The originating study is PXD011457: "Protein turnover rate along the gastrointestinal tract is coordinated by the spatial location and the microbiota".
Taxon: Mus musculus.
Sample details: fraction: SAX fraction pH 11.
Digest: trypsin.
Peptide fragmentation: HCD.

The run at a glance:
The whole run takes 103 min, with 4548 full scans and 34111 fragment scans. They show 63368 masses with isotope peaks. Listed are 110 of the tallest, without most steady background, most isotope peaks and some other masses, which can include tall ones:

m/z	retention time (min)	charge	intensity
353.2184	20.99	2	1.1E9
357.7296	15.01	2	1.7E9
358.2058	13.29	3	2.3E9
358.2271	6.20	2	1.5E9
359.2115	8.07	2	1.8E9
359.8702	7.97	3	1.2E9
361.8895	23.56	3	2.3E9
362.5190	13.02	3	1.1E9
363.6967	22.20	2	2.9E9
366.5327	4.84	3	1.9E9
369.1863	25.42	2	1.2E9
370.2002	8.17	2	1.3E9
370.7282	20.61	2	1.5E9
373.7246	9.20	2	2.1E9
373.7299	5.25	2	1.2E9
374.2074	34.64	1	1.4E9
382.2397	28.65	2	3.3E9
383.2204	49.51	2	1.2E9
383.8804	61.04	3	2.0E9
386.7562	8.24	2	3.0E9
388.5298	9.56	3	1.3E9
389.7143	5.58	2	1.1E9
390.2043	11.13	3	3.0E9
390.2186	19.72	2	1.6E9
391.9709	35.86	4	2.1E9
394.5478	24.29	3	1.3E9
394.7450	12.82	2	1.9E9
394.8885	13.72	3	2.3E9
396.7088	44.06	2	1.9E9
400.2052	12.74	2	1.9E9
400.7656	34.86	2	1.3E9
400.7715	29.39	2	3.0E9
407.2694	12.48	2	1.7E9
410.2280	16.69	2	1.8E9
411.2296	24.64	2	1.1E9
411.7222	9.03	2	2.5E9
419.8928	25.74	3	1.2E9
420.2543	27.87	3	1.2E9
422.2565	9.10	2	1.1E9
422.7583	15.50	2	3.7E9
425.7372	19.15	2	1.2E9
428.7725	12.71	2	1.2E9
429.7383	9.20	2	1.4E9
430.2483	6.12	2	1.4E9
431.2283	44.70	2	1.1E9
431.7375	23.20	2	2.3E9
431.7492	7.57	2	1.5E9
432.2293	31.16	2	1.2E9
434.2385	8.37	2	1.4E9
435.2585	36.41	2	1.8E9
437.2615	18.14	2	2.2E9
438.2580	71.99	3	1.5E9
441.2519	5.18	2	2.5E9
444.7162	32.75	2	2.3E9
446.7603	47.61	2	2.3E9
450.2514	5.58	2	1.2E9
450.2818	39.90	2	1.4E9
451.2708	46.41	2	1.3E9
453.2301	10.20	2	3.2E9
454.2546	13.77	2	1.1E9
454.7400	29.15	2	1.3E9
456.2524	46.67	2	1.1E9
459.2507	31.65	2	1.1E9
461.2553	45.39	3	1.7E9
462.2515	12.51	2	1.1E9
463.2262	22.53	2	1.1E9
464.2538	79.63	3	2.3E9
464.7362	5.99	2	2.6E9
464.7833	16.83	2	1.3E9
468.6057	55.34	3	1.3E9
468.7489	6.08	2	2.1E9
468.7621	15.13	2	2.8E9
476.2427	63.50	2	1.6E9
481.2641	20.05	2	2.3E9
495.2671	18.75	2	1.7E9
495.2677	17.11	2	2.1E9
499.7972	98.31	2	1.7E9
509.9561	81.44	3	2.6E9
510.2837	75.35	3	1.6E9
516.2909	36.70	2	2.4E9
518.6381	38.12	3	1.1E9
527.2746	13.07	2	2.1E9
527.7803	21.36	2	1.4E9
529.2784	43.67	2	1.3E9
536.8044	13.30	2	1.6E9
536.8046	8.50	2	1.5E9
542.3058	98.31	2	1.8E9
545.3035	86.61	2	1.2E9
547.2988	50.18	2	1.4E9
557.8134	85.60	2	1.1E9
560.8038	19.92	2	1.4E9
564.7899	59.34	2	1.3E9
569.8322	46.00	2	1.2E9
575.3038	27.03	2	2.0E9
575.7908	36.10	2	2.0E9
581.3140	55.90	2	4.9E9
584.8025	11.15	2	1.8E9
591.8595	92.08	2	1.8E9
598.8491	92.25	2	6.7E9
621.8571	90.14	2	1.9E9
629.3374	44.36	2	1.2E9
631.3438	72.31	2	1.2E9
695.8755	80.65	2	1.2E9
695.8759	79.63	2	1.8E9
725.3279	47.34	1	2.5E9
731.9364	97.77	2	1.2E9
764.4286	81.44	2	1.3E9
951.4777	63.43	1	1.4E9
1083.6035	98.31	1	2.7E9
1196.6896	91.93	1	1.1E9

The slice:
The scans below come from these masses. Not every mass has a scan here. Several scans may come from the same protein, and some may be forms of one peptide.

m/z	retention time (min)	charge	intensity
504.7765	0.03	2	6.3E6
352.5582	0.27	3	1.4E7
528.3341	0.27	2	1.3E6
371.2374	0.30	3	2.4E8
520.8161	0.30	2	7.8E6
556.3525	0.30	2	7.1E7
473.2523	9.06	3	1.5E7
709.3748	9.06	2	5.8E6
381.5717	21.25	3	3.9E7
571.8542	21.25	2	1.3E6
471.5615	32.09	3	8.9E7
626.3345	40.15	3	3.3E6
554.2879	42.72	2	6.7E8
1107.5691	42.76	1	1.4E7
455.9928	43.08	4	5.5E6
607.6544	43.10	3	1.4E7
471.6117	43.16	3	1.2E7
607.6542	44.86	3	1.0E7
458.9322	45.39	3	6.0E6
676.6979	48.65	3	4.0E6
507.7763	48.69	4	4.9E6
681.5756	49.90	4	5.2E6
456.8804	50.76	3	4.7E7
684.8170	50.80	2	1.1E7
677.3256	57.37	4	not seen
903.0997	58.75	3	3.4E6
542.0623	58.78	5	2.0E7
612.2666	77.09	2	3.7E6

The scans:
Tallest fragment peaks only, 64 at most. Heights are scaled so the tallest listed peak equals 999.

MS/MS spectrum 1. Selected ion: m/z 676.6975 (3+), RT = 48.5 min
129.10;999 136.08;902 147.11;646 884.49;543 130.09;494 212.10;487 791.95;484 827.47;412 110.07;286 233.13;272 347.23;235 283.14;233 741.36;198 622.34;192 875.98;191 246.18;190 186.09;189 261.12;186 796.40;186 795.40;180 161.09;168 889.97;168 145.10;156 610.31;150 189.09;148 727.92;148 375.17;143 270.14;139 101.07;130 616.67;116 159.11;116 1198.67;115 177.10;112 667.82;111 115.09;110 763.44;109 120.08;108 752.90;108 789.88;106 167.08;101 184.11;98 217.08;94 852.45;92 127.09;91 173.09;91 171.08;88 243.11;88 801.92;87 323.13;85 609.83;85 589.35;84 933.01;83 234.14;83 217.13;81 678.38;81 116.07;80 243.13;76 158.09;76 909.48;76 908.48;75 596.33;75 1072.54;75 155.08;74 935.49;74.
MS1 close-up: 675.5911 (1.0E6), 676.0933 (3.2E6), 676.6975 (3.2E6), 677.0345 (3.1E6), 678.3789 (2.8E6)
Fragment ions: 129.10 = y(1)-H2O, 136.08 = Imm-Y, 147.11 = y(1), 884.49 = y(17)(2+), 130.09 = y(1)-NH3, 212.10 = int. PN, 791.95 = y(15)(2+), 827.47 = y(16)(2+), 233.13 = a(2), 347.23 = y(3), 283.14 = int. PNA, 622.34 = y(18)(3+), 875.98 = y(17)-NH3(2+), 246.18 = y(2), 186.09 = int. NA, 261.12 = b(2), 727.92 = y(13)(2+), 375.17 = b(3), 101.07 = Imm-Q, 1198.67 = y(10), 763.44 = y(14)(2+), 184.11 = int. PN-CO, 243.11 = int. NAG, 589.35 = y(5), 933.01 = y(18)(2+), 243.13 = int. LE, 158.09 = int. NA-CO
Best hit: YPNAGAGAKPREQVLETVK 90%

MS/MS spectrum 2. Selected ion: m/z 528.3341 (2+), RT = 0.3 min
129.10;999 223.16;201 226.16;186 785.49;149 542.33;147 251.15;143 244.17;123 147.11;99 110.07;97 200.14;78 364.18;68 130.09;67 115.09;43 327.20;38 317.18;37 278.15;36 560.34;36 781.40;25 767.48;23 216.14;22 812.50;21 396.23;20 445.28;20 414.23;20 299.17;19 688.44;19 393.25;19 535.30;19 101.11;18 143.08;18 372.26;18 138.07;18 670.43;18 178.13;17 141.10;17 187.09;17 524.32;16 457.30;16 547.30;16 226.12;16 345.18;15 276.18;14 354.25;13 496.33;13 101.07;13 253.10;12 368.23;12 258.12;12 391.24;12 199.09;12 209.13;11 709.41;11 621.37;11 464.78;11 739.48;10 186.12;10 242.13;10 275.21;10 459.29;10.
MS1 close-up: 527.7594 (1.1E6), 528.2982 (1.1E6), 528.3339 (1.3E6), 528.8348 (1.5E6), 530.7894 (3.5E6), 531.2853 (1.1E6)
Fragment ions: 129.10 = y(1)-H2O, 226.16 = y(2)-H2O, 785.49 = y(7), 542.33 = y(5)-H2O, 244.17 = y(2), 147.11 = y(1), 130.09 = y(1)-NH3, 115.09 = a(2), 327.20 = int. PKT, 317.18 = int. KTS, 560.34 = y(5), 767.48 = y(7)-H2O, 812.50 = b(8), 445.28 = int. KTSK, 414.23 = int. PKTS, 299.17 = int. KTS-H2O, 688.44 = y(6), 393.25 = y(7)(2+), 101.11 = Imm-K, 143.08 = b(2), 372.26 = y(3), 670.43 = y(6)-H2O, 457.30 = y(8)(2+), 354.25 = y(3)-H2O, 496.33 = b(5), 368.23 = b(4), 459.29 = y(4)
Best hit: AAKPKTSKPK 99%

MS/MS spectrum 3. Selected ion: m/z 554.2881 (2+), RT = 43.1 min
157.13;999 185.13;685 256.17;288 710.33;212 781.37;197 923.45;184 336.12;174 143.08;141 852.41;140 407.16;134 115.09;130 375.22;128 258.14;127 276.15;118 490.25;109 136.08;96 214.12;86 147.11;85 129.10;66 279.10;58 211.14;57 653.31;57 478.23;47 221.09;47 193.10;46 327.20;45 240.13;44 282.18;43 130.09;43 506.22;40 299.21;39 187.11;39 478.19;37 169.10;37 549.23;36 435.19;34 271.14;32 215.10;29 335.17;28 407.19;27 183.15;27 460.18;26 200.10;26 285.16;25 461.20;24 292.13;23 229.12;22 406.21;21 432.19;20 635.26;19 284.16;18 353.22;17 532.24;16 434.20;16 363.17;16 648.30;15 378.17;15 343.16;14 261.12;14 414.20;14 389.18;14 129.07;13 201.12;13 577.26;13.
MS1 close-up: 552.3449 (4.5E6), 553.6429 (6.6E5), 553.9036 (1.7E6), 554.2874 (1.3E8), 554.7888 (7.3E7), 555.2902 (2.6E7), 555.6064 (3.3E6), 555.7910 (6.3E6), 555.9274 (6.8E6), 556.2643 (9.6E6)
Fragment ions: 157.13 = a(2), 185.13 = b(2), 256.17 = b(3), 710.33 = y(6), 781.37 = y(7), 923.45 = y(9), 336.12 = int. GYD, 143.08 = int. AA, 852.41 = y(8), 407.16 = int. AGYD, 115.09 = int. AA-CO, 375.22 = y(3), 258.14 = y(2)-H2O, 276.15 = y(2), 490.25 = y(4), 136.08 = Imm-Y, 214.12 = int. AAA, 147.11 = y(1), 129.10 = y(1)-H2O, 279.10 = int. YD, 653.31 = y(5), 221.09 = int. GY, 193.10 = int. GY-CO, 327.20 = b(4), 130.09 = y(1)-NH3, 299.21 = a(4), 187.11 = int. DV-CO, 435.19 = int. GYDV, 271.14 = int. AAAG, 215.10 = int. DV, 200.10 = int. AAG, 292.13 = int. AGY, 229.12 = int. VE, 363.17 = int. AAGY, 378.17 = int. YDV, 129.07 = int. AG, 201.12 = int. VE-CO
Best hit: ALAAAGYDVEK 99%

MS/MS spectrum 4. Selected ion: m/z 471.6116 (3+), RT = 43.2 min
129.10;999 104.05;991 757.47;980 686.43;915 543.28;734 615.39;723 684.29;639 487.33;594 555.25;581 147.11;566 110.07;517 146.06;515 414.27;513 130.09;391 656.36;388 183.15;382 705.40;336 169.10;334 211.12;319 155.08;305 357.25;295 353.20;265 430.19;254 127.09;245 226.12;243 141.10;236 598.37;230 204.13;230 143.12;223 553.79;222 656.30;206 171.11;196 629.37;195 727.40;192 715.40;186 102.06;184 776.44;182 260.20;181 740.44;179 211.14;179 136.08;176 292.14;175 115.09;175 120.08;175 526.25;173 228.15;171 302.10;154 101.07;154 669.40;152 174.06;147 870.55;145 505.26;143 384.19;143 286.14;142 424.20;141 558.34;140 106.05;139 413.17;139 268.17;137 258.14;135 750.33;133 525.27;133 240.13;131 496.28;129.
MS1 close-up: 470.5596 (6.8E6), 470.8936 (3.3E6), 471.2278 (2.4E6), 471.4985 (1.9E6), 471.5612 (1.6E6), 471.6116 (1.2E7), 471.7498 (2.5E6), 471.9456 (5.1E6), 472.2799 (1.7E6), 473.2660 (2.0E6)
Fragment ions: 129.10 = y(1)-H2O, 757.47 = y(7), 686.43 = y(6), 543.28 = b(5), 615.39 = y(5), 487.33 = y(4), 147.11 = y(1), 130.09 = y(1)-NH3, 656.36 = b(6), 430.19 = b(4), 598.37 = y(5)-NH3, 727.40 = b(7), 102.06 = Imm-E, 260.20 = y(2), 740.44 = y(7)-NH3, 526.25 = b(5)-NH3, 302.10 = int. EGD, 101.07 = Imm-Q, 669.40 = y(6)-NH3, 870.55 = y(8), 286.14 = int. GDL, 413.17 = b(4)-NH3, 258.14 = b(2), 525.27 = b(5)-H2O, 240.13 = b(2)-H2O
Best hit: KEGDLLAAQARLK 99%
Probably mixed in: ARPDDEVGPAVAPGHPLGK, charge 4, m/z 471.50; its peaks: 204.13 = y(2), 228.15 = b(2), 414.27 = y(4), 555.25 = b(5), 684.29 = b(6), 705.40 = y(7), 776.44 = y(8)

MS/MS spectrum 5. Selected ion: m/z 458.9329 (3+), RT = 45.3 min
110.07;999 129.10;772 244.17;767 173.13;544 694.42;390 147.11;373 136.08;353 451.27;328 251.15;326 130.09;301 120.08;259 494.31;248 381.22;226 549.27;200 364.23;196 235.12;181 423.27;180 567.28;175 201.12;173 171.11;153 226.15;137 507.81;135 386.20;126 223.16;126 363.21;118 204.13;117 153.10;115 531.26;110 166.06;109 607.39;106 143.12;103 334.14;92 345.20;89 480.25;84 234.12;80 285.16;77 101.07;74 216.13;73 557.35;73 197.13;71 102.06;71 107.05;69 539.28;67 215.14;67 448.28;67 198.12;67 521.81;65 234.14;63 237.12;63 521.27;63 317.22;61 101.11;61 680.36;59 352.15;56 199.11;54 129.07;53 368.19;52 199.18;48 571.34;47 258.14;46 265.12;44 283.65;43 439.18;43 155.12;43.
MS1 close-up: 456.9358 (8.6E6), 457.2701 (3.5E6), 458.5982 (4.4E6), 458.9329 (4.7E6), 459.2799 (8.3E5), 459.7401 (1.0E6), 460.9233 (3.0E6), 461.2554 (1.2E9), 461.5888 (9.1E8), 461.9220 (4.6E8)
Fragment ions: 110.07 = Imm-H, 129.10 = y(1)-H2O, 244.17 = y(2), 173.13 = int. SI-CO, 694.42 = y(6), 147.11 = y(1), 136.08 = Imm-Y, 451.27 = int. SIIH, 251.15 = int. IH, 130.09 = y(1)-NH3, 494.31 = y(4), 381.22 = y(3), 549.27 = b(5)-H2O, 364.23 = int. IIH, 235.12 = int. HP, 567.28 = b(5), 201.12 = int. SI, 226.15 = y(2)-H2O, 223.16 = int. IH-CO, 363.21 = y(3)-H2O, 607.39 = y(5), 334.14 = int. STY-H2O, 480.25 = b(4), 216.13 = b(2), 539.28 = a(5), 198.12 = b(2)-H2O, 237.12 = int. TY-CO, 101.11 = a(1), 680.36 = b(6), 352.15 = int. STY, 199.11 = b(2)-NH3, 265.12 = int. TY, 439.18 = int. STYS
Best hit: KSTYSISIIHPK via the M+1 peak 99%

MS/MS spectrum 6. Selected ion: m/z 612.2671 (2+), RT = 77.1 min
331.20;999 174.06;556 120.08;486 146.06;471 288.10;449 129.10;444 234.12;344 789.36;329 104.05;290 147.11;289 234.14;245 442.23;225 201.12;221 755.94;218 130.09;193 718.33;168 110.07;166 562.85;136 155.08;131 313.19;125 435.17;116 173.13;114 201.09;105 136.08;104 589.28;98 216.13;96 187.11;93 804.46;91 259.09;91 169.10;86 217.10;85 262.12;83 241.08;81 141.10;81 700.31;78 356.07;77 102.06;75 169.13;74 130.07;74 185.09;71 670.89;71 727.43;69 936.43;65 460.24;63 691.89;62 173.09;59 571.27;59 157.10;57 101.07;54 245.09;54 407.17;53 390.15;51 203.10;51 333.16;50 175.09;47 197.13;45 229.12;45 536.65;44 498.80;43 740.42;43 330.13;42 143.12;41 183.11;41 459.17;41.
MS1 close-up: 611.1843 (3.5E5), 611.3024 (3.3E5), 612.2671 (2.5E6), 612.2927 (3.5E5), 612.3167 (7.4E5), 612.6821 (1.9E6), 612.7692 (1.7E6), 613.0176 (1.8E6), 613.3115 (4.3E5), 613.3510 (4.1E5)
Fragment ions: 331.20 = y(3), 174.06 = b(1), 120.08 = Imm-F, 146.06 = a(1), 288.10 = b(2), 129.10 = y(1)-H2O, 234.12 = int. NF-CO, 789.36 = y(7), 104.05 = Imm-M, 147.11 = y(1), 234.14 = y(2), 442.23 = y(4)-H2O, 130.09 = y(1)-NH3, 718.33 = y(6), 313.19 = y(3)-H2O, 435.17 = b(3), 201.09 = int. AE, 589.28 = y(5), 216.13 = y(2)-H2O, 259.09 = int. EE, 262.12 = int. NF, 241.08 = int. EE-H2O, 700.31 = y(6)-H2O, 102.06 = Imm-E, 185.09 = int. PS, 936.43 = y(8), 460.24 = y(4), 173.09 = int. AE-CO, 571.27 = y(5)-H2O, 157.10 = int. PS-CO, 407.17 = a(3), 333.16 = int. NFA, 330.13 = int. AEE, 459.17 = int. AEEE
Best hit: (ac)-MNFAEEEPSK 99%

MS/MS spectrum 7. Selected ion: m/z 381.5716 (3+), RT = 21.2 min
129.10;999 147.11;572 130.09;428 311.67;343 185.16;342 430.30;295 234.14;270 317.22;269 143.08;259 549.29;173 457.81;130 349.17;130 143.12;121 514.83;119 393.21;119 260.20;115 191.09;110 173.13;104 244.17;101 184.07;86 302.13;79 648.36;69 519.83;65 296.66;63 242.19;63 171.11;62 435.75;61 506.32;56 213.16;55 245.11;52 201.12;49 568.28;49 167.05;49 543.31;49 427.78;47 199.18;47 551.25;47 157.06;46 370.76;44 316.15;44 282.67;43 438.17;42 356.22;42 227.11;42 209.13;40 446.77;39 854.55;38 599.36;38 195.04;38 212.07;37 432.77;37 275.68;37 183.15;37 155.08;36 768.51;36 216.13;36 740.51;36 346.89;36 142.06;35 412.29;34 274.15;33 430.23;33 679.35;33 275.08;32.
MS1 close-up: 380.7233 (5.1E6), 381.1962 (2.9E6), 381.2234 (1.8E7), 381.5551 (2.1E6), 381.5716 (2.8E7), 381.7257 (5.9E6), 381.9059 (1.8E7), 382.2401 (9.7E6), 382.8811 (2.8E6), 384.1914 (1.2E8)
Fragment ions: 129.10 = y(1)-H2O, 147.11 = y(1), 130.09 = y(1)-NH3, 430.30 = y(4), 317.22 = y(3), 457.81 = y(8)(2+), 514.83 = y(9)(2+), 260.20 = y(2), 242.19 = y(2)-H2O, 506.32 = y(9)-NH3(2+), 568.28 = b(5)-NH3, 212.07 = b(2)-NH3, 412.29 = y(4)-H2O
Best hit: NNSRIKLGLK 99%

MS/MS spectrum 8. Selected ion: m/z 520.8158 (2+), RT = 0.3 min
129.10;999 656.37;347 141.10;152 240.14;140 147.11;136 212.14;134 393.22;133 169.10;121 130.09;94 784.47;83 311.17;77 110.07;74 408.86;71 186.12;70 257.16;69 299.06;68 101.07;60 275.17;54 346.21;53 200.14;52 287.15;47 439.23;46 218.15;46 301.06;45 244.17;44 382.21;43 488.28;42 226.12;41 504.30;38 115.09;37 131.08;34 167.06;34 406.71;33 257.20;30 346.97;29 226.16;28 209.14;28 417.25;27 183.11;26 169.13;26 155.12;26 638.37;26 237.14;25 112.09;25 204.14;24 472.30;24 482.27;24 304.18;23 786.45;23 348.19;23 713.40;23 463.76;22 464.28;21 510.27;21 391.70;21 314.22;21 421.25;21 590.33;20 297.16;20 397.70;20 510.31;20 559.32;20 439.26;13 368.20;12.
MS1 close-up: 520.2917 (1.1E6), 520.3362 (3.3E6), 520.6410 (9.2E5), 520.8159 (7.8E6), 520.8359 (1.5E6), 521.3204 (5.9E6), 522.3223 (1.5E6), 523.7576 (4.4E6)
Fragment ions: 129.10 = y(1)-H2O, 656.37 = y(8), 240.14 = b(2)-NH3, 147.11 = y(1), 130.09 = y(1)-NH3, 784.47 = y(9), 311.17 = int. PAAA, 257.16 = b(2), 101.07 = a(1), 275.17 = y(3), 346.21 = y(4), 200.14 = y(2)-H2O, 439.23 = int. PAAAAG, 218.15 = y(2), 382.21 = int. PAAAA, 488.28 = y(6), 417.25 = y(5), 559.32 = y(7)
Best hit: (cam)-AKKPAAAAGAK 70%

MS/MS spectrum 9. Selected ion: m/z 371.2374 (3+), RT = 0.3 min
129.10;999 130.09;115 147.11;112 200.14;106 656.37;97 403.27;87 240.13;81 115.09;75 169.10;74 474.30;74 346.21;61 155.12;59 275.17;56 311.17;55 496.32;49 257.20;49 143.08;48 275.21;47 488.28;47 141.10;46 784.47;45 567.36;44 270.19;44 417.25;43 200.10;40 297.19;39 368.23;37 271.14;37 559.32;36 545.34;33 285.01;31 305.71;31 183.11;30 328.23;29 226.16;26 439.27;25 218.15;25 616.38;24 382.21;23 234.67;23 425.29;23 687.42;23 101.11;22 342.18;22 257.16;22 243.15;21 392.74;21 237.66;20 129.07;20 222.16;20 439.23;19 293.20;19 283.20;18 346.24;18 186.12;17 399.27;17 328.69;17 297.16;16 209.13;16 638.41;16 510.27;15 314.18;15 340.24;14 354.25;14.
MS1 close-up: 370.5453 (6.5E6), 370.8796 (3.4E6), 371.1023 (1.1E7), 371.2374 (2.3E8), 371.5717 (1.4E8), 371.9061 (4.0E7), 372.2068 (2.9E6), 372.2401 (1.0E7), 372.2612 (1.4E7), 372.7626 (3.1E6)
Fragment ions: 129.10 = y(1)-H2O, 130.09 = y(1)-NH3, 147.11 = y(1), 200.14 = b(2), 403.27 = y(4), 240.13 = int. PAA, 474.30 = y(5), 311.17 = int. PAAA, 496.32 = b(5), 257.20 = y(2)-H2O, 275.21 = y(2), 784.47 = y(9), 567.36 = b(6), 200.10 = int. AAG, 297.19 = int. KPA, 368.23 = int. KPAA, 271.14 = int. AAAG, 545.34 = y(6), 183.11 = b(2)-NH3, 328.23 = b(3), 616.38 = y(7), 382.21 = int. PAAAA, 425.29 = b(4), 687.42 = y(8), 101.11 = Imm-K, 257.16 = int. GAK, 392.74 = y(9)(2+), 237.66 = y(5)(2+), 439.23 = int. PAAAAG, 346.24 = y(3), 354.25 = int. KKP
Best hit: AKKPAAAAGAKK 99%

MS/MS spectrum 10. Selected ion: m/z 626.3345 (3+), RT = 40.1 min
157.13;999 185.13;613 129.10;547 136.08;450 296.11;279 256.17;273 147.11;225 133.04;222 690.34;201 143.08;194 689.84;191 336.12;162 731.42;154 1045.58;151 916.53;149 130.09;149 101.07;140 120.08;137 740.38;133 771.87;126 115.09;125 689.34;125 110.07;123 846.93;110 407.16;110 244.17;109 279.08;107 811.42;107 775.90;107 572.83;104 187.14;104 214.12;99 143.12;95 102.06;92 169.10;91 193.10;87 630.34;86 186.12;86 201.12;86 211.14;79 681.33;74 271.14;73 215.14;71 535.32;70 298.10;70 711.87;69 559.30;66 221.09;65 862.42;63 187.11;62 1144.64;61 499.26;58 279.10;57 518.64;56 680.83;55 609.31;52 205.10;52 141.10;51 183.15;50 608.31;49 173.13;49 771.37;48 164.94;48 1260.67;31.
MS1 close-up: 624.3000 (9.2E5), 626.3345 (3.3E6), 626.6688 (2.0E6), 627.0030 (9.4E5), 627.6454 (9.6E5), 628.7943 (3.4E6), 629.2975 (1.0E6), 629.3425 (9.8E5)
Against scan 3, this peptide measures about 769.42 Da heavier. The peaks in common include that scan's b(2), b(3) and y(1). Moved by the same mass: that scan's y(2) to 1045.58 (y(8) here), y(3) to 1144.64 (y(9) here).
Fragment ions: 157.13 = a(2), 185.13 = b(2), 129.10 = y(1)-H2O, 136.08 = Imm-Y, 256.17 = b(3), 147.11 = y(1), 143.08 = int. AA, 336.12 = int. GYD, 731.42 = y(6), 1045.58 = y(8), 916.53 = y(7), 130.09 = y(1)-NH3, 740.38 = y(12)(2+), 115.09 = int. AA-CO, 846.93 = y(15)(2+), 407.16 = int. AGYD, 811.42 = y(14)(2+), 775.90 = y(13)(2+), 572.83 = y(9)(2+), 214.12 = int. AAA, 102.06 = Imm-E, 193.10 = int. GY-CO, 630.34 = y(10)(2+), 271.14 = int. AAAG, 711.87 = y(11)(2+), 221.09 = int. GY, 1144.64 = y(9), 279.10 = int. YD
Best hit: ALAAAGYDVEK(cam)NNSRIK 90%

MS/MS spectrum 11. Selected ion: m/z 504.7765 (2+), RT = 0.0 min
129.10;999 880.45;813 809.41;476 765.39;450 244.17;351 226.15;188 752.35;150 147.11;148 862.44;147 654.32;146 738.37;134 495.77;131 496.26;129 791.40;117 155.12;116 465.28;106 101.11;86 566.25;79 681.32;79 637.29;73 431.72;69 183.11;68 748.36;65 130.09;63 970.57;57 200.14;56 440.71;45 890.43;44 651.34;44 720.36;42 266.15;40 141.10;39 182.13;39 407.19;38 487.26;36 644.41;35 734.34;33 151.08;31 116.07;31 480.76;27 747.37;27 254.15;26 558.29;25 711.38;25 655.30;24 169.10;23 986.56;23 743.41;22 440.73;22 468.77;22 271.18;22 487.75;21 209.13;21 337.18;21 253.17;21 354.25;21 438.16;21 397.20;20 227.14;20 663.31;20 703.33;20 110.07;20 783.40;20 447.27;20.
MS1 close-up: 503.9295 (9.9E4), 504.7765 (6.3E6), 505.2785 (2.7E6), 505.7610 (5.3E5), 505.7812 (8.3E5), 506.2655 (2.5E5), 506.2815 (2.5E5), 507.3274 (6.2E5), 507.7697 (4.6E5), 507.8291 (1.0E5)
Fragment ions: 129.10 = y(1)-H2O, 880.45 = y(9), 809.41 = y(8), 765.39 = b(8), 244.17 = y(2), 226.15 = y(2)-H2O, 147.11 = y(1), 862.44 = b(9), 738.37 = y(7), 495.77 = precursor-H2O(2+), 496.26 = precursor-NH3(2+), 791.40 = y(8)-H2O, 101.11 = a(1), 566.25 = b(6), 637.29 = b(7), 431.72 = b(9)(2+), 183.11 = b(2)-NH3, 748.36 = b(8)-NH3, 130.09 = y(1)-NH3, 200.14 = b(2), 651.34 = y(6), 720.36 = y(7)-H2O, 182.13 = b(2)-H2O, 747.37 = b(8)-H2O, 254.15 = b(3)-NH3, 440.73 = y(9)(2+), 271.18 = b(3), 253.17 = b(3)-H2O, 354.25 = y(3)-H2O, 227.14 = y(2)-NH3
Best hit: KAASGEAKPK and a sodium ion in place of a proton (+21.982 Da), position not fixed by the fragments 90%

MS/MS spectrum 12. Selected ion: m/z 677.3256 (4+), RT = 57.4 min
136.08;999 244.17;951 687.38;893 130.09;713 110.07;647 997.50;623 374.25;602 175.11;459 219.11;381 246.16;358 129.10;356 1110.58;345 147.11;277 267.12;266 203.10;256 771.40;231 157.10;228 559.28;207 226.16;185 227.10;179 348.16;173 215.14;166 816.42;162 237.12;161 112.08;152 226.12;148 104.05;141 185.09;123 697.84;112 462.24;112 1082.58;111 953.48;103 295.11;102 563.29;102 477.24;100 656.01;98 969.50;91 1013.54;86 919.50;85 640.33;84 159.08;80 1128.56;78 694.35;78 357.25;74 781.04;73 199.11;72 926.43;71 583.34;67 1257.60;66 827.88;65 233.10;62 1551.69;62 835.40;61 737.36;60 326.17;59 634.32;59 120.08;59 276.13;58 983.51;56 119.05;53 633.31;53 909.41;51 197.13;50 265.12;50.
Fragment ions: 136.08 = Imm-Y, 687.38 = y(6), 130.09 = y(1)-NH3, 110.07 = Imm-H, 374.25 = y(3), 175.11 = a(2), 129.10 = y(1)-H2O, 147.11 = y(1), 267.12 = int. YM-CO, 203.10 = b(2), 227.10 = int. EP, 348.16 = b(3)-H2O, 816.42 = y(7), 237.12 = int. TY-CO, 104.05 = Imm-M, 185.09 = b(2)-H2O, 953.48 = y(8), 295.11 = int. YM, 477.24 = y(8)(2+), 656.01 = y(18)(3+), 694.35 = y(19)(3+), 781.04 = y(21)(3+), 199.11 = int. PT, 835.40 = y(22)(3+), 737.36 = y(20)(3+), 983.51 = y(18)(2+), 265.12 = int. TY
Best hit: TTYMEDGQIRSIAATDHEPTDARK 90%

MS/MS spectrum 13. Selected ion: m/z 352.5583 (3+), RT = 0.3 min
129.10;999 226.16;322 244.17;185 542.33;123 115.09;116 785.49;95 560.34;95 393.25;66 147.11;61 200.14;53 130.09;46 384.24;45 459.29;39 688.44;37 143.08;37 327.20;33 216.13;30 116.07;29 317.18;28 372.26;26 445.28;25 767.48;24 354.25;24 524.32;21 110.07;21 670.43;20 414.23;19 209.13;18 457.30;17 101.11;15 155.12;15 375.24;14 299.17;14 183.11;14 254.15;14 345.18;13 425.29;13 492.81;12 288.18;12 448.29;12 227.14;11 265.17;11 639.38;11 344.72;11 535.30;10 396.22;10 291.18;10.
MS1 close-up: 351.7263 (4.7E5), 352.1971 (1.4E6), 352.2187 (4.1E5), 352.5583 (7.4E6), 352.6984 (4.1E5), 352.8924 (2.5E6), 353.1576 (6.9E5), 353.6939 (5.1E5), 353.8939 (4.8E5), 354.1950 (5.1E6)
Same neutral mass as scan 2, in a different charge state and at about the same time. The peaks in common include that scan's y(2), y(3), y(4), y(5), y(6), y(7), y(7)(2+) and y(8)(2+).
Fragment ions: 129.10 = y(1)-H2O, 226.16 = y(2)-H2O, 244.17 = y(2), 542.33 = y(5)-H2O, 115.09 = a(2), 785.49 = y(7), 560.34 = y(5), 393.25 = y(7)(2+), 147.11 = y(1), 130.09 = y(1)-NH3, 384.24 = y(7)-H2O(2+), 459.29 = y(4), 688.44 = y(6), 143.08 = b(2), 327.20 = int. PKT, 317.18 = int. KTS, 372.26 = y(3), 445.28 = int. KTSK, 767.48 = y(7)-H2O, 354.25 = y(3)-H2O, 670.43 = y(6)-H2O, 414.23 = int. PKTS, 457.30 = y(8)(2+), 101.11 = Imm-K, 299.17 = int. KTS-H2O, 254.15 = b(3)-NH3, 425.29 = int. AKPK, 492.81 = y(9)(2+), 448.29 = y(8)-H2O(2+), 227.14 = y(2)-NH3, 639.38 = int. PKTSKP, 344.72 = y(6)(2+)
Best hit: AAKPKTSKPK 99%

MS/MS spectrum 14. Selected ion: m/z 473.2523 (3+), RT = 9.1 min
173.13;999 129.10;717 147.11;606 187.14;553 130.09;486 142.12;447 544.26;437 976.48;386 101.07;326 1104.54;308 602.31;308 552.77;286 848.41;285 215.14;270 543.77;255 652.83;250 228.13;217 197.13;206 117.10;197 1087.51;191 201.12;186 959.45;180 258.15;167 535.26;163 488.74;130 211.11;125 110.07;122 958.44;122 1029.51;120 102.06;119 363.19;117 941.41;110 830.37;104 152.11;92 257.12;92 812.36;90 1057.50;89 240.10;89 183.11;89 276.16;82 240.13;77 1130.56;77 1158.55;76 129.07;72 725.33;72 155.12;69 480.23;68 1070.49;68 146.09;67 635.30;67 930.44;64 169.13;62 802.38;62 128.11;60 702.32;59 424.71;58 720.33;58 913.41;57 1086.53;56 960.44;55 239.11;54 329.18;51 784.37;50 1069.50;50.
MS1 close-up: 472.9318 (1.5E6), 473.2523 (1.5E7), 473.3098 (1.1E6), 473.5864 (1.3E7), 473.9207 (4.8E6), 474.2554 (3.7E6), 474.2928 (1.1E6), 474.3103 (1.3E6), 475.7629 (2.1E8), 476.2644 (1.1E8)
Fragment ions: 173.13 = int. TV-CO, 129.10 = y(1)-H2O, 147.11 = y(1), 187.14 = a(2), 130.09 = y(1)-NH3, 544.26 = y(10)-NH3(2+), 976.48 = y(9), 101.07 = Imm-Q, 1104.54 = y(10), 602.31 = y(11)(2+), 552.77 = y(10)(2+), 215.14 = b(2), 543.77 = y(10)-H2O(2+), 652.83 = y(12)(2+), 228.13 = int. VQ, 197.13 = b(2)-H2O, 1087.51 = y(10)-NH3, 201.12 = int. TV, 959.45 = y(9)-NH3, 258.15 = y(2)-H2O, 488.74 = y(9)(2+), 102.06 = Imm-E, 363.19 = y(3), 257.12 = int. QQ, 183.11 = int. TV-H2O, 276.16 = y(2), 480.23 = y(9)-NH3(2+), 635.30 = y(6), 424.71 = y(8)(2+), 1086.53 = y(10)-H2O, 329.18 = int. TVQ
Best hit: ITVQQGRTGNSEK 99%

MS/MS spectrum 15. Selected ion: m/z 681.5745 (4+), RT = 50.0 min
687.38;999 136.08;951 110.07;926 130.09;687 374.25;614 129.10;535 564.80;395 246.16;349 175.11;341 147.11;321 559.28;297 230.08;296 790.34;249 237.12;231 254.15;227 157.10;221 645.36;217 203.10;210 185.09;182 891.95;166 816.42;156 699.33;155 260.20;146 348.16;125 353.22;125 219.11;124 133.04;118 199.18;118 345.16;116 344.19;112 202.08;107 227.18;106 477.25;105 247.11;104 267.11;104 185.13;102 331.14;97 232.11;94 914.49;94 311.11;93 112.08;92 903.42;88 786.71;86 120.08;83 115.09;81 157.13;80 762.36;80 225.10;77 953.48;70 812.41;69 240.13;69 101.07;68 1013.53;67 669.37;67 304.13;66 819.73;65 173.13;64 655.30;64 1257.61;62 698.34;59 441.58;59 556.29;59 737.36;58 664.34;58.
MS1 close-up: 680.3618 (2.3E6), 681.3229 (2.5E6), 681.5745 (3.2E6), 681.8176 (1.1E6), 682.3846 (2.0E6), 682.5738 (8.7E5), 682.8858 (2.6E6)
Fragment ions: 687.38 = y(6), 136.08 = Imm-Y, 110.07 = Imm-H, 130.09 = y(1)-NH3, 374.25 = y(3), 129.10 = y(1)-H2O, 175.11 = a(2), 147.11 = y(1), 203.10 = b(2), 185.09 = b(2)-H2O, 816.42 = y(7), 348.16 = b(3)-H2O, 344.19 = y(6)(2+), 477.25 = y(8)(2+), 267.11 = int. HE, 185.13 = int. IA, 311.11 = int. YM(ox), 157.13 = int. IA-CO, 953.48 = y(8), 101.07 = Imm-Q, 669.37 = y(6)-H2O, 737.36 = y(20)(3+)
Best hit: TTYM(ox)EDGQIRSIAATDHEPTDARK via the M+1 peak 90%

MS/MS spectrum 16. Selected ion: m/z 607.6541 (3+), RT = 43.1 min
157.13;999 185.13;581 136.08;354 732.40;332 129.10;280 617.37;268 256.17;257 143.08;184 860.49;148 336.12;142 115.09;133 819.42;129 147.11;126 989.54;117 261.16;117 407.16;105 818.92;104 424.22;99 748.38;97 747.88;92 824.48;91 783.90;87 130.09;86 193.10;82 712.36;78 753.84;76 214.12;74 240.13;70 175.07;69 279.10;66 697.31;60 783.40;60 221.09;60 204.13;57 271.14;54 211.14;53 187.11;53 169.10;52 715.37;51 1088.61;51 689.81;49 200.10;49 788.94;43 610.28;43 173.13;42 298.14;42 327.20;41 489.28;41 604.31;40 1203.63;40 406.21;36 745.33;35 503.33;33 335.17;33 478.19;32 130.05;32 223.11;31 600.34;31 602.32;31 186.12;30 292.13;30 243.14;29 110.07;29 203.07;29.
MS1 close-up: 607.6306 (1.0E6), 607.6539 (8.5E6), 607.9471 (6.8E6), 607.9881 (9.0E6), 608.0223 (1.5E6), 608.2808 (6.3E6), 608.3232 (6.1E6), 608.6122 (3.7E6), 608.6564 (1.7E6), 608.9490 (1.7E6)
Compared with scan 10, this peptide measures about 56.04 Da lighter. Shared peaks include that scan's b(2), b(3) and y(1). Shifted by that mass, divided by the ion's charge: that scan's y(7) to 860.49, y(8) to 989.54, y(9) to 1088.61, y(10)(2+) to 602.32, y(12)(2+) to 712.36.
Fragment ions: 157.13 = a(2), 185.13 = b(2), 136.08 = Imm-Y, 732.40 = y(6), 129.10 = y(1)-H2O, 617.37 = y(5), 256.17 = b(3), 143.08 = int. AA, 860.49 = y(7), 336.12 = int. GYD, 115.09 = int. AA-CO, 819.42 = y(15)(2+) 13C, 147.11 = y(1), 989.54 = y(8), 407.16 = int. AGYD, 818.92 = y(15)(2+), 748.38 = y(13)(2+) 13C, 747.88 = y(13)(2+), 783.90 = y(14)(2+) 13C, 130.09 = y(1)-NH3, 193.10 = int. GY-CO, 712.36 = y(12)(2+), 214.12 = int. AAA, 279.10 = int. YD, 783.40 = y(14)(2+), 221.09 = int. GY, 271.14 = int. AAAG, 715.37 = y(6)-NH3, 1088.61 = y(9), 200.10 = int. AAG, 327.20 = b(4), 1203.63 = y(10), 503.33 = y(4), 600.34 = y(5)-NH3, 602.32 = y(10)(2+), 292.13 = int. AGY
Best hit: ALAAAGYDVEKN(deam)NSRIK 98%

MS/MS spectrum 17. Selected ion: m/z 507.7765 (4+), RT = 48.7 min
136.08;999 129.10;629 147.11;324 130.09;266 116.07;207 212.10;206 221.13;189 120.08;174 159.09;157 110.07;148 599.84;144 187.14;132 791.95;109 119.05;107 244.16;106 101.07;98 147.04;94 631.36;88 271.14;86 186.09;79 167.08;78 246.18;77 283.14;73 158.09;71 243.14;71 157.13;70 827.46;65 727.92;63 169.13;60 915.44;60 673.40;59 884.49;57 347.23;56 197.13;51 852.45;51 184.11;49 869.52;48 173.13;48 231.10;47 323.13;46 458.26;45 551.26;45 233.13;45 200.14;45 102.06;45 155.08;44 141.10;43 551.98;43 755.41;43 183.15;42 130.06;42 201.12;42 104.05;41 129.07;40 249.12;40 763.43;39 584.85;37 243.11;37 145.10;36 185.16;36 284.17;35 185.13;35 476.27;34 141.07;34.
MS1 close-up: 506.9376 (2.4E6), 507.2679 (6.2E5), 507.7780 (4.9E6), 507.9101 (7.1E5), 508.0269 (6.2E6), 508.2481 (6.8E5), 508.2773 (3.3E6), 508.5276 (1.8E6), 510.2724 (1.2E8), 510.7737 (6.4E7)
Same neutral mass as scan 1, at another charge and at about the same time. Recurring here: that scan's y(1), y(2), y(3), y(13)(2+), y(14)(2+), y(15)(2+), y(16)(2+) and y(17)(2+).
Fragment ions: 136.08 = Imm-Y, 129.10 = y(1)-H2O, 147.11 = y(1), 130.09 = y(1)-NH3, 599.84 = y(10)(2+), 791.95 = y(15)(2+), 101.07 = Imm-Q, 186.09 = int. GAG, 246.18 = y(2), 283.14 = int. PNA, 827.46 = y(16)(2+), 727.92 = y(13)(2+), 884.49 = y(17)(2+), 347.23 = y(3), 458.26 = y(4)-H2O, 233.13 = a(2), 102.06 = Imm-E, 551.98 = y(16)(3+), 763.43 = y(14)(2+), 243.11 = int. NAG, 476.27 = y(4)
Best hit: YPNAGAGAKPREQVLETVK 99%

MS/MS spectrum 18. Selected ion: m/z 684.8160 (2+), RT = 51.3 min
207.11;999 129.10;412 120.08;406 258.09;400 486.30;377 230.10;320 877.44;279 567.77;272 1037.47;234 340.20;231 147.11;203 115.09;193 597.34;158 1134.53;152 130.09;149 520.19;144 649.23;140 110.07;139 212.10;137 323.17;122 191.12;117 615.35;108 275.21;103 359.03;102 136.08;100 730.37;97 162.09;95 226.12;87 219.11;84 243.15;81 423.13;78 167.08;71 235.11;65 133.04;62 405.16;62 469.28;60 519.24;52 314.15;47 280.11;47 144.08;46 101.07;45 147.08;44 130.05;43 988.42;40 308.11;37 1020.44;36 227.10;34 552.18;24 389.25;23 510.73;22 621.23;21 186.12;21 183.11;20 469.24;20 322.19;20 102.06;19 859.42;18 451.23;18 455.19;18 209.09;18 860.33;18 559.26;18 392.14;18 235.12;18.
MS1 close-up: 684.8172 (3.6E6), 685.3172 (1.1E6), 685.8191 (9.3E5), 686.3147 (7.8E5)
Fragment ions: 207.11 = a(2), 129.10 = y(1)-H2O, 120.08 = Imm-F, 258.09 = int. PC(cam), 486.30 = y(4), 230.10 = int. PC(cam)-CO, 877.44 = y(7), 567.77 = y(9)(2+), 1037.47 = y(8), 340.20 = int. PNK, 147.11 = y(1), 597.34 = y(5)-H2O, 1134.53 = y(9), 130.09 = y(1)-NH3, 520.19 = int. PC(cam)FD, 649.23 = int. PC(cam)FDE, 212.10 = int. PN, 615.35 = y(5), 275.21 = y(2), 730.37 = y(6), 243.15 = int. NK, 423.13 = int. C(cam)FD, 235.11 = b(2), 133.04 = Imm-C(cam), 405.16 = int. FPC(cam), 469.28 = y(4)-NH3, 519.24 = y(8)(2+), 314.15 = b(3)-H2O, 280.11 = int. C(cam)F-CO, 308.11 = int. C(cam)F, 1020.44 = y(8)-NH3, 227.10 = int. EP, 552.18 = int. C(cam)FDE, 389.25 = y(3), 510.73 = y(8)-NH3(2+), 469.24 = int. EPNK, 102.06 = Imm-E, 859.42 = y(7)-H2O, 209.09 = int. EP-H2O, 559.26 = y(9)-NH3(2+), 392.14 = int. FDE
Best hit: SFPC(cam)FDEPNKK 99%

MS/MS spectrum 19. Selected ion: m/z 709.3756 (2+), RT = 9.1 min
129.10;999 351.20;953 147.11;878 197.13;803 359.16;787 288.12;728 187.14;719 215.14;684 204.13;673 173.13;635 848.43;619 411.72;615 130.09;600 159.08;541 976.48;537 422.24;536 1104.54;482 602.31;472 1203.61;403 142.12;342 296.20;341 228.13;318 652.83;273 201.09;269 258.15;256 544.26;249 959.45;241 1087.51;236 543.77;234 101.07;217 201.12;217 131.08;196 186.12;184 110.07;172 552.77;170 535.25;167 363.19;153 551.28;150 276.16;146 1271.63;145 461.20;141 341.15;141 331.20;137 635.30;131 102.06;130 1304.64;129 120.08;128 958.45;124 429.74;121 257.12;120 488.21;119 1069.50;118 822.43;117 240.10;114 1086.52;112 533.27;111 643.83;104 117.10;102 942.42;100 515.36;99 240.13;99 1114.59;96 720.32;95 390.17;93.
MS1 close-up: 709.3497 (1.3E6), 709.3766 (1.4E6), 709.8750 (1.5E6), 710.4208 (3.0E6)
Same neutral mass as scan 14, at another charge and at about the same time. Shared peaks include scan 14's y(2), y(3), y(6), y(9), y(10), y(10)(2+), y(11)(2+) and y(12)(2+).
Fragment ions: 129.10 = y(1)-H2O, 147.11 = y(1), 197.13 = b(2)-H2O, 187.14 = a(2), 215.14 = b(2), 173.13 = int. TV-CO, 848.43 = y(8), 130.09 = y(1)-NH3, 159.08 = int. TG, 976.48 = y(9), 1104.54 = y(10), 602.31 = y(11)(2+), 1203.61 = y(11), 296.20 = b(3)-H2O, 228.13 = int. VQ, 652.83 = y(12)(2+), 258.15 = y(2)-H2O, 544.26 = y(10)-NH3(2+), 959.45 = y(9)-NH3, 1087.51 = y(10)-NH3, 543.77 = y(10)-H2O(2+), 101.07 = Imm-Q, 201.12 = int. TV, 131.08 = int. TG-CO, 552.77 = y(10)(2+), 363.19 = y(3), 276.16 = y(2), 1271.63 = b(12), 635.30 = y(6), 102.06 = Imm-E, 257.12 = int. QQ, 1086.52 = y(10)-H2O, 643.83 = y(12)-H2O(2+)
Best hit: ITVQQGRTGNSEK 99%

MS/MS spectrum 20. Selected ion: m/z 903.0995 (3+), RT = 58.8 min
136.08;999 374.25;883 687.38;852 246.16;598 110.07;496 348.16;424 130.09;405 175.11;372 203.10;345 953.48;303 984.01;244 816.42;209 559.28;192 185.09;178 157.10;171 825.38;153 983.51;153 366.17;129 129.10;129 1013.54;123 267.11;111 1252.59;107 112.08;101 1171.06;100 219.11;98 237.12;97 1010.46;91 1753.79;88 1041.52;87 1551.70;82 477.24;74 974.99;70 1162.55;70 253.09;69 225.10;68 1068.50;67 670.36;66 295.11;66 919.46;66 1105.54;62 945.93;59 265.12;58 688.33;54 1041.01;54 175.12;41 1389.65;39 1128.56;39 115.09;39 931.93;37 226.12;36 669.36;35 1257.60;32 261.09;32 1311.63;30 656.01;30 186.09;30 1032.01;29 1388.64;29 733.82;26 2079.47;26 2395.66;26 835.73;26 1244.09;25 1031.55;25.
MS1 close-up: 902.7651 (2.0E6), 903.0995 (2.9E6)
Fragment ions: 136.08 = Imm-Y, 374.25 = y(3), 687.38 = y(6), 110.07 = Imm-H, 348.16 = b(3)-H2O, 130.09 = y(1)-NH3, 175.11 = a(2), 203.10 = b(2), 953.48 = y(8), 984.01 = y(18)(2+) 13C, 816.42 = y(7), 185.09 = b(2)-H2O, 983.51 = y(18)(2+), 366.17 = b(3), 129.10 = y(1)-H2O, 267.11 = int. HE, 1252.59 = y(22)(2+), 1171.06 = y(21)(2+), 237.12 = int. TY-CO, 1010.46 = b(18)(2+), 1041.52 = y(19)(2+) 13C, 477.24 = y(8)(2+), 974.99 = y(18)-NH3(2+), 1162.55 = y(21)-NH3(2+), 253.09 = int. DH, 225.10 = int. DH-CO, 1068.50 = y(9), 670.36 = y(6)-NH3, 295.11 = int. YM, 1105.54 = y(20)(2+), 945.93 = b(17)(2+), 265.12 = int. TY, 1041.01 = y(19)(2+), 669.36 = y(6)-H2O, 261.09 = int. ME, 1311.63 = y(12), 186.09 = int. GQ, 1032.01 = y(19)-H2O(2+), 1244.09 = y(22)-NH3(2+)
Best hit: TTYMEDGQIRSIAATDHEPTDARK via the M+1 peak 90%

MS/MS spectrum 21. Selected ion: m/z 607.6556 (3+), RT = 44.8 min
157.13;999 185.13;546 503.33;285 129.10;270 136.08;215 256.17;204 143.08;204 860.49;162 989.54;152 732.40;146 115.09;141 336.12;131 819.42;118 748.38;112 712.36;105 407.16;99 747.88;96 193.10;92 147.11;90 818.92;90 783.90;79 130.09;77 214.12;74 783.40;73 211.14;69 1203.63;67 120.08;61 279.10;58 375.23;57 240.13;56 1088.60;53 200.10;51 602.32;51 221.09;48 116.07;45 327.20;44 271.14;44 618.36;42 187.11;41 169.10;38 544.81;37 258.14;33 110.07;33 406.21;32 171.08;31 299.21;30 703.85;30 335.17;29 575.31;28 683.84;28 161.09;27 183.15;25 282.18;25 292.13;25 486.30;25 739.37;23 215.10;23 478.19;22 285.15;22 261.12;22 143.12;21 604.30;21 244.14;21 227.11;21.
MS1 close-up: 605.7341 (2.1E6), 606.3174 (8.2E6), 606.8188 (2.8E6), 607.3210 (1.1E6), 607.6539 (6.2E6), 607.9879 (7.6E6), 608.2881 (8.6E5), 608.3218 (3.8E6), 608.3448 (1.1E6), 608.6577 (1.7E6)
The same precursor as scan 16, but 2 min later. A modification may sit on another residue here, which would move the fragments between the two sites. Shared peaks include that scan's y(8), y(9), y(10), y(10)(2+), y(12)(2+), y(13)(2+), y(14)(2+) and y(15)(2+).
Fragment ions: 157.13 = a(2), 185.13 = b(2), 503.33 = y(4), 129.10 = y(1)-H2O, 136.08 = Imm-Y, 256.17 = b(3), 143.08 = int. AA, 860.49 = y(7), 989.54 = y(8), 732.40 = y(6), 115.09 = int. AA-CO, 336.12 = int. GYD, 819.42 = y(15)(2+) 13C, 748.38 = y(13)(2+) 13C, 712.36 = y(12)(2+), 407.16 = int. AGYD, 747.88 = y(13)(2+), 193.10 = int. GY-CO, 147.11 = y(1), 818.92 = y(15)(2+), 783.90 = y(14)(2+) 13C, 130.09 = y(1)-NH3, 214.12 = int. AAA, 783.40 = y(14)(2+), 1203.63 = y(10), 279.10 = int. YD, 240.13 = int. EK-H2O, 1088.60 = y(9), 200.10 = int. AAG, 602.32 = y(10)(2+), 221.09 = int. GY, 327.20 = b(4), 271.14 = int. AAAG, 618.36 = y(5), 187.11 = int. DV-CO, 544.81 = y(9)(2+), 258.14 = int. EK, 299.21 = a(4), 703.85 = y(12)-NH3(2+), 292.13 = int. AGY, 486.30 = y(4)-NH3, 739.37 = y(13)-NH3(2+), 215.10 = int. DV, 244.14 = int. SR
Best hit: ALAAAGYDVEKNN(deam)SRIK 99%

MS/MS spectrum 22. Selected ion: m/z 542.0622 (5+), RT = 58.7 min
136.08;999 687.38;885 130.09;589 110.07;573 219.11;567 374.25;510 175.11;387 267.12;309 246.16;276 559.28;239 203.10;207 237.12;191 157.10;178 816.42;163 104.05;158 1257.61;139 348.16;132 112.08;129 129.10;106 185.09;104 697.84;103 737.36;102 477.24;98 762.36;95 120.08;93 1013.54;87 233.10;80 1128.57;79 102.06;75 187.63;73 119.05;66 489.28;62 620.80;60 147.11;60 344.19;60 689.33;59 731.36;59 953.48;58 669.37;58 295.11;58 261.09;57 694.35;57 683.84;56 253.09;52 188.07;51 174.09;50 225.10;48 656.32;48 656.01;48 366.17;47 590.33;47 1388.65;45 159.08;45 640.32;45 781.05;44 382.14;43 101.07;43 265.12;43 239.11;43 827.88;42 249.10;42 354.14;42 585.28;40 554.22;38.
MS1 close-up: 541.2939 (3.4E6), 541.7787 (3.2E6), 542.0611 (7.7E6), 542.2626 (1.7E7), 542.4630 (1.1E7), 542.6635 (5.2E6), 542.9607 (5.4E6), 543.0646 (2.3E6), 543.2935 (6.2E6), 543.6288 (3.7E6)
The same neutral mass as scan 12, at another charge. Recurring here: that scan's y(6), y(7), y(8), y(8)(2+), y(18)(3+), y(19)(3+), y(20)(3+) and y(21)(3+).
Fragment ions: 136.08 = Imm-Y, 687.38 = y(6), 130.09 = y(1)-NH3, 110.07 = Imm-H, 374.25 = y(3), 175.11 = a(2), 267.12 = int. YM-CO, 203.10 = b(2), 237.12 = int. TY-CO, 816.42 = y(7), 104.05 = Imm-M, 348.16 = b(3)-H2O, 129.10 = y(1)-H2O, 185.09 = b(2)-H2O, 737.36 = y(20)(3+), 477.24 = y(8)(2+), 233.10 = int. ME-CO, 102.06 = Imm-E, 187.63 = y(3)(2+), 489.28 = y(4), 620.80 = y(11)(2+), 147.11 = y(1), 344.19 = y(6)(2+), 689.33 = b(12)-H2O(2+), 953.48 = y(8), 669.37 = y(6)-H2O, 295.11 = int. YM, 261.09 = int. ME, 694.35 = y(19)(3+), 253.09 = int. DH, 225.10 = int. DH-CO, 656.32 = y(12)(2+), 656.01 = y(18)(3+), 366.17 = b(3), 590.33 = y(5), 781.05 = y(21)(3+), 382.14 = int. DHE, 101.07 = Imm-Q, 265.12 = int. TY, 354.14 = int. TDH, 585.28 = y(10)(2+)
Best hit: TTYMEDGQIRSIAATDHEPTDARK 99%

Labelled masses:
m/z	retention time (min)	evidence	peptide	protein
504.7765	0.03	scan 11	KAASGEAKPK with a sodium ion in place of a proton (+21.982 Da); the site is not settled	H1-4 (or a close relative)
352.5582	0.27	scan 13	AAKPKTSKPK	H1-4
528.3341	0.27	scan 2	AAKPKTSKPK	H1-4
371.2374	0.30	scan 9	AKKPAAAAGAKK	H1-4 (or a close relative)
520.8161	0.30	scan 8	(cam)-AKKPAAAAGAK (uncertain)	H1-4 (or a close relative), if the peptide is right
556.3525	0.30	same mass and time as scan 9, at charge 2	AKKPAAAAGAKK	H1-4 (or a close relative)
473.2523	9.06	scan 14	ITVQQGRTGNSEK	Fip1l1
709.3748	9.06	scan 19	ITVQQGRTGNSEK	Fip1l1
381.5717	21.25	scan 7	NNSRIKLGLK	H1-4 (or a close relative)
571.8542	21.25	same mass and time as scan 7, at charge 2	NNSRIKLGLK	H1-4 (or a close relative)
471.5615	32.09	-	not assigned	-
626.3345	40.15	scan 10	ALAAAGYDVEK(cam)NNSRIK	H1-4 (or a close relative)
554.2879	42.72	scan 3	ALAAAGYDVEK	H1-4 (or a close relative)
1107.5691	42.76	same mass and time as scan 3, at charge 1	ALAAAGYDVEK	H1-4 (or a close relative)
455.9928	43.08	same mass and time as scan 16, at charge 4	ALAAAGYDVEKN(deam)NSRIK	H1-4 (or a close relative)
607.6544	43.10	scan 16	ALAAAGYDVEKN(deam)NSRIK	H1-4 (or a close relative)
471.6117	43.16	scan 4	KEGDLLAAQARLK	Lmna
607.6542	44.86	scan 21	ALAAAGYDVEKNN(deam)SRIK	H1-4 (or a close relative)
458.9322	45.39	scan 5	KSTYSISIIHPK via the M+1 peak	Enpep
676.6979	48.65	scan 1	YPNAGAGAKPREQVLETVK	Enpep
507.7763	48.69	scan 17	YPNAGAGAKPREQVLETVK	Enpep
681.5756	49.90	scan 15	TTYM(ox)EDGQIRSIAATDHEPTDARK via the M+1 peak	Enpep
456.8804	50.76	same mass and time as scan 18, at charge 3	SFPC(cam)FDEPNKK	Enpep
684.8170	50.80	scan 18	SFPC(cam)FDEPNKK	Enpep
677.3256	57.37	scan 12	TTYMEDGQIRSIAATDHEPTDARK	Enpep
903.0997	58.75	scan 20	TTYMEDGQIRSIAATDHEPTDARK via the M+1 peak	Enpep
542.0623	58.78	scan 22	TTYMEDGQIRSIAATDHEPTDARK	Enpep
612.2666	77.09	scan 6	(ac)-MNFAEEEPSK	Enpep

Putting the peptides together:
- Scans 1, 5, 6, 12, 15, 17, 18, 20 and 22: 5 peptides of Glutamyl aminopeptidase (Enpep, P16406). These scans cover residues 1-10, 198-243 and 906-924 of its 945 residues.
- Scans 2, 3, 7, 9, 10, 11, 13, 16 and 21: 6 peptides of Histone H1.4 (H1-4, P43274). These scans cover residues 65-85, 110-119, 158-169 and 198-207 of its 219 residues. 5 of the peptides could also come from a close relative. Scan 8 may belong here too.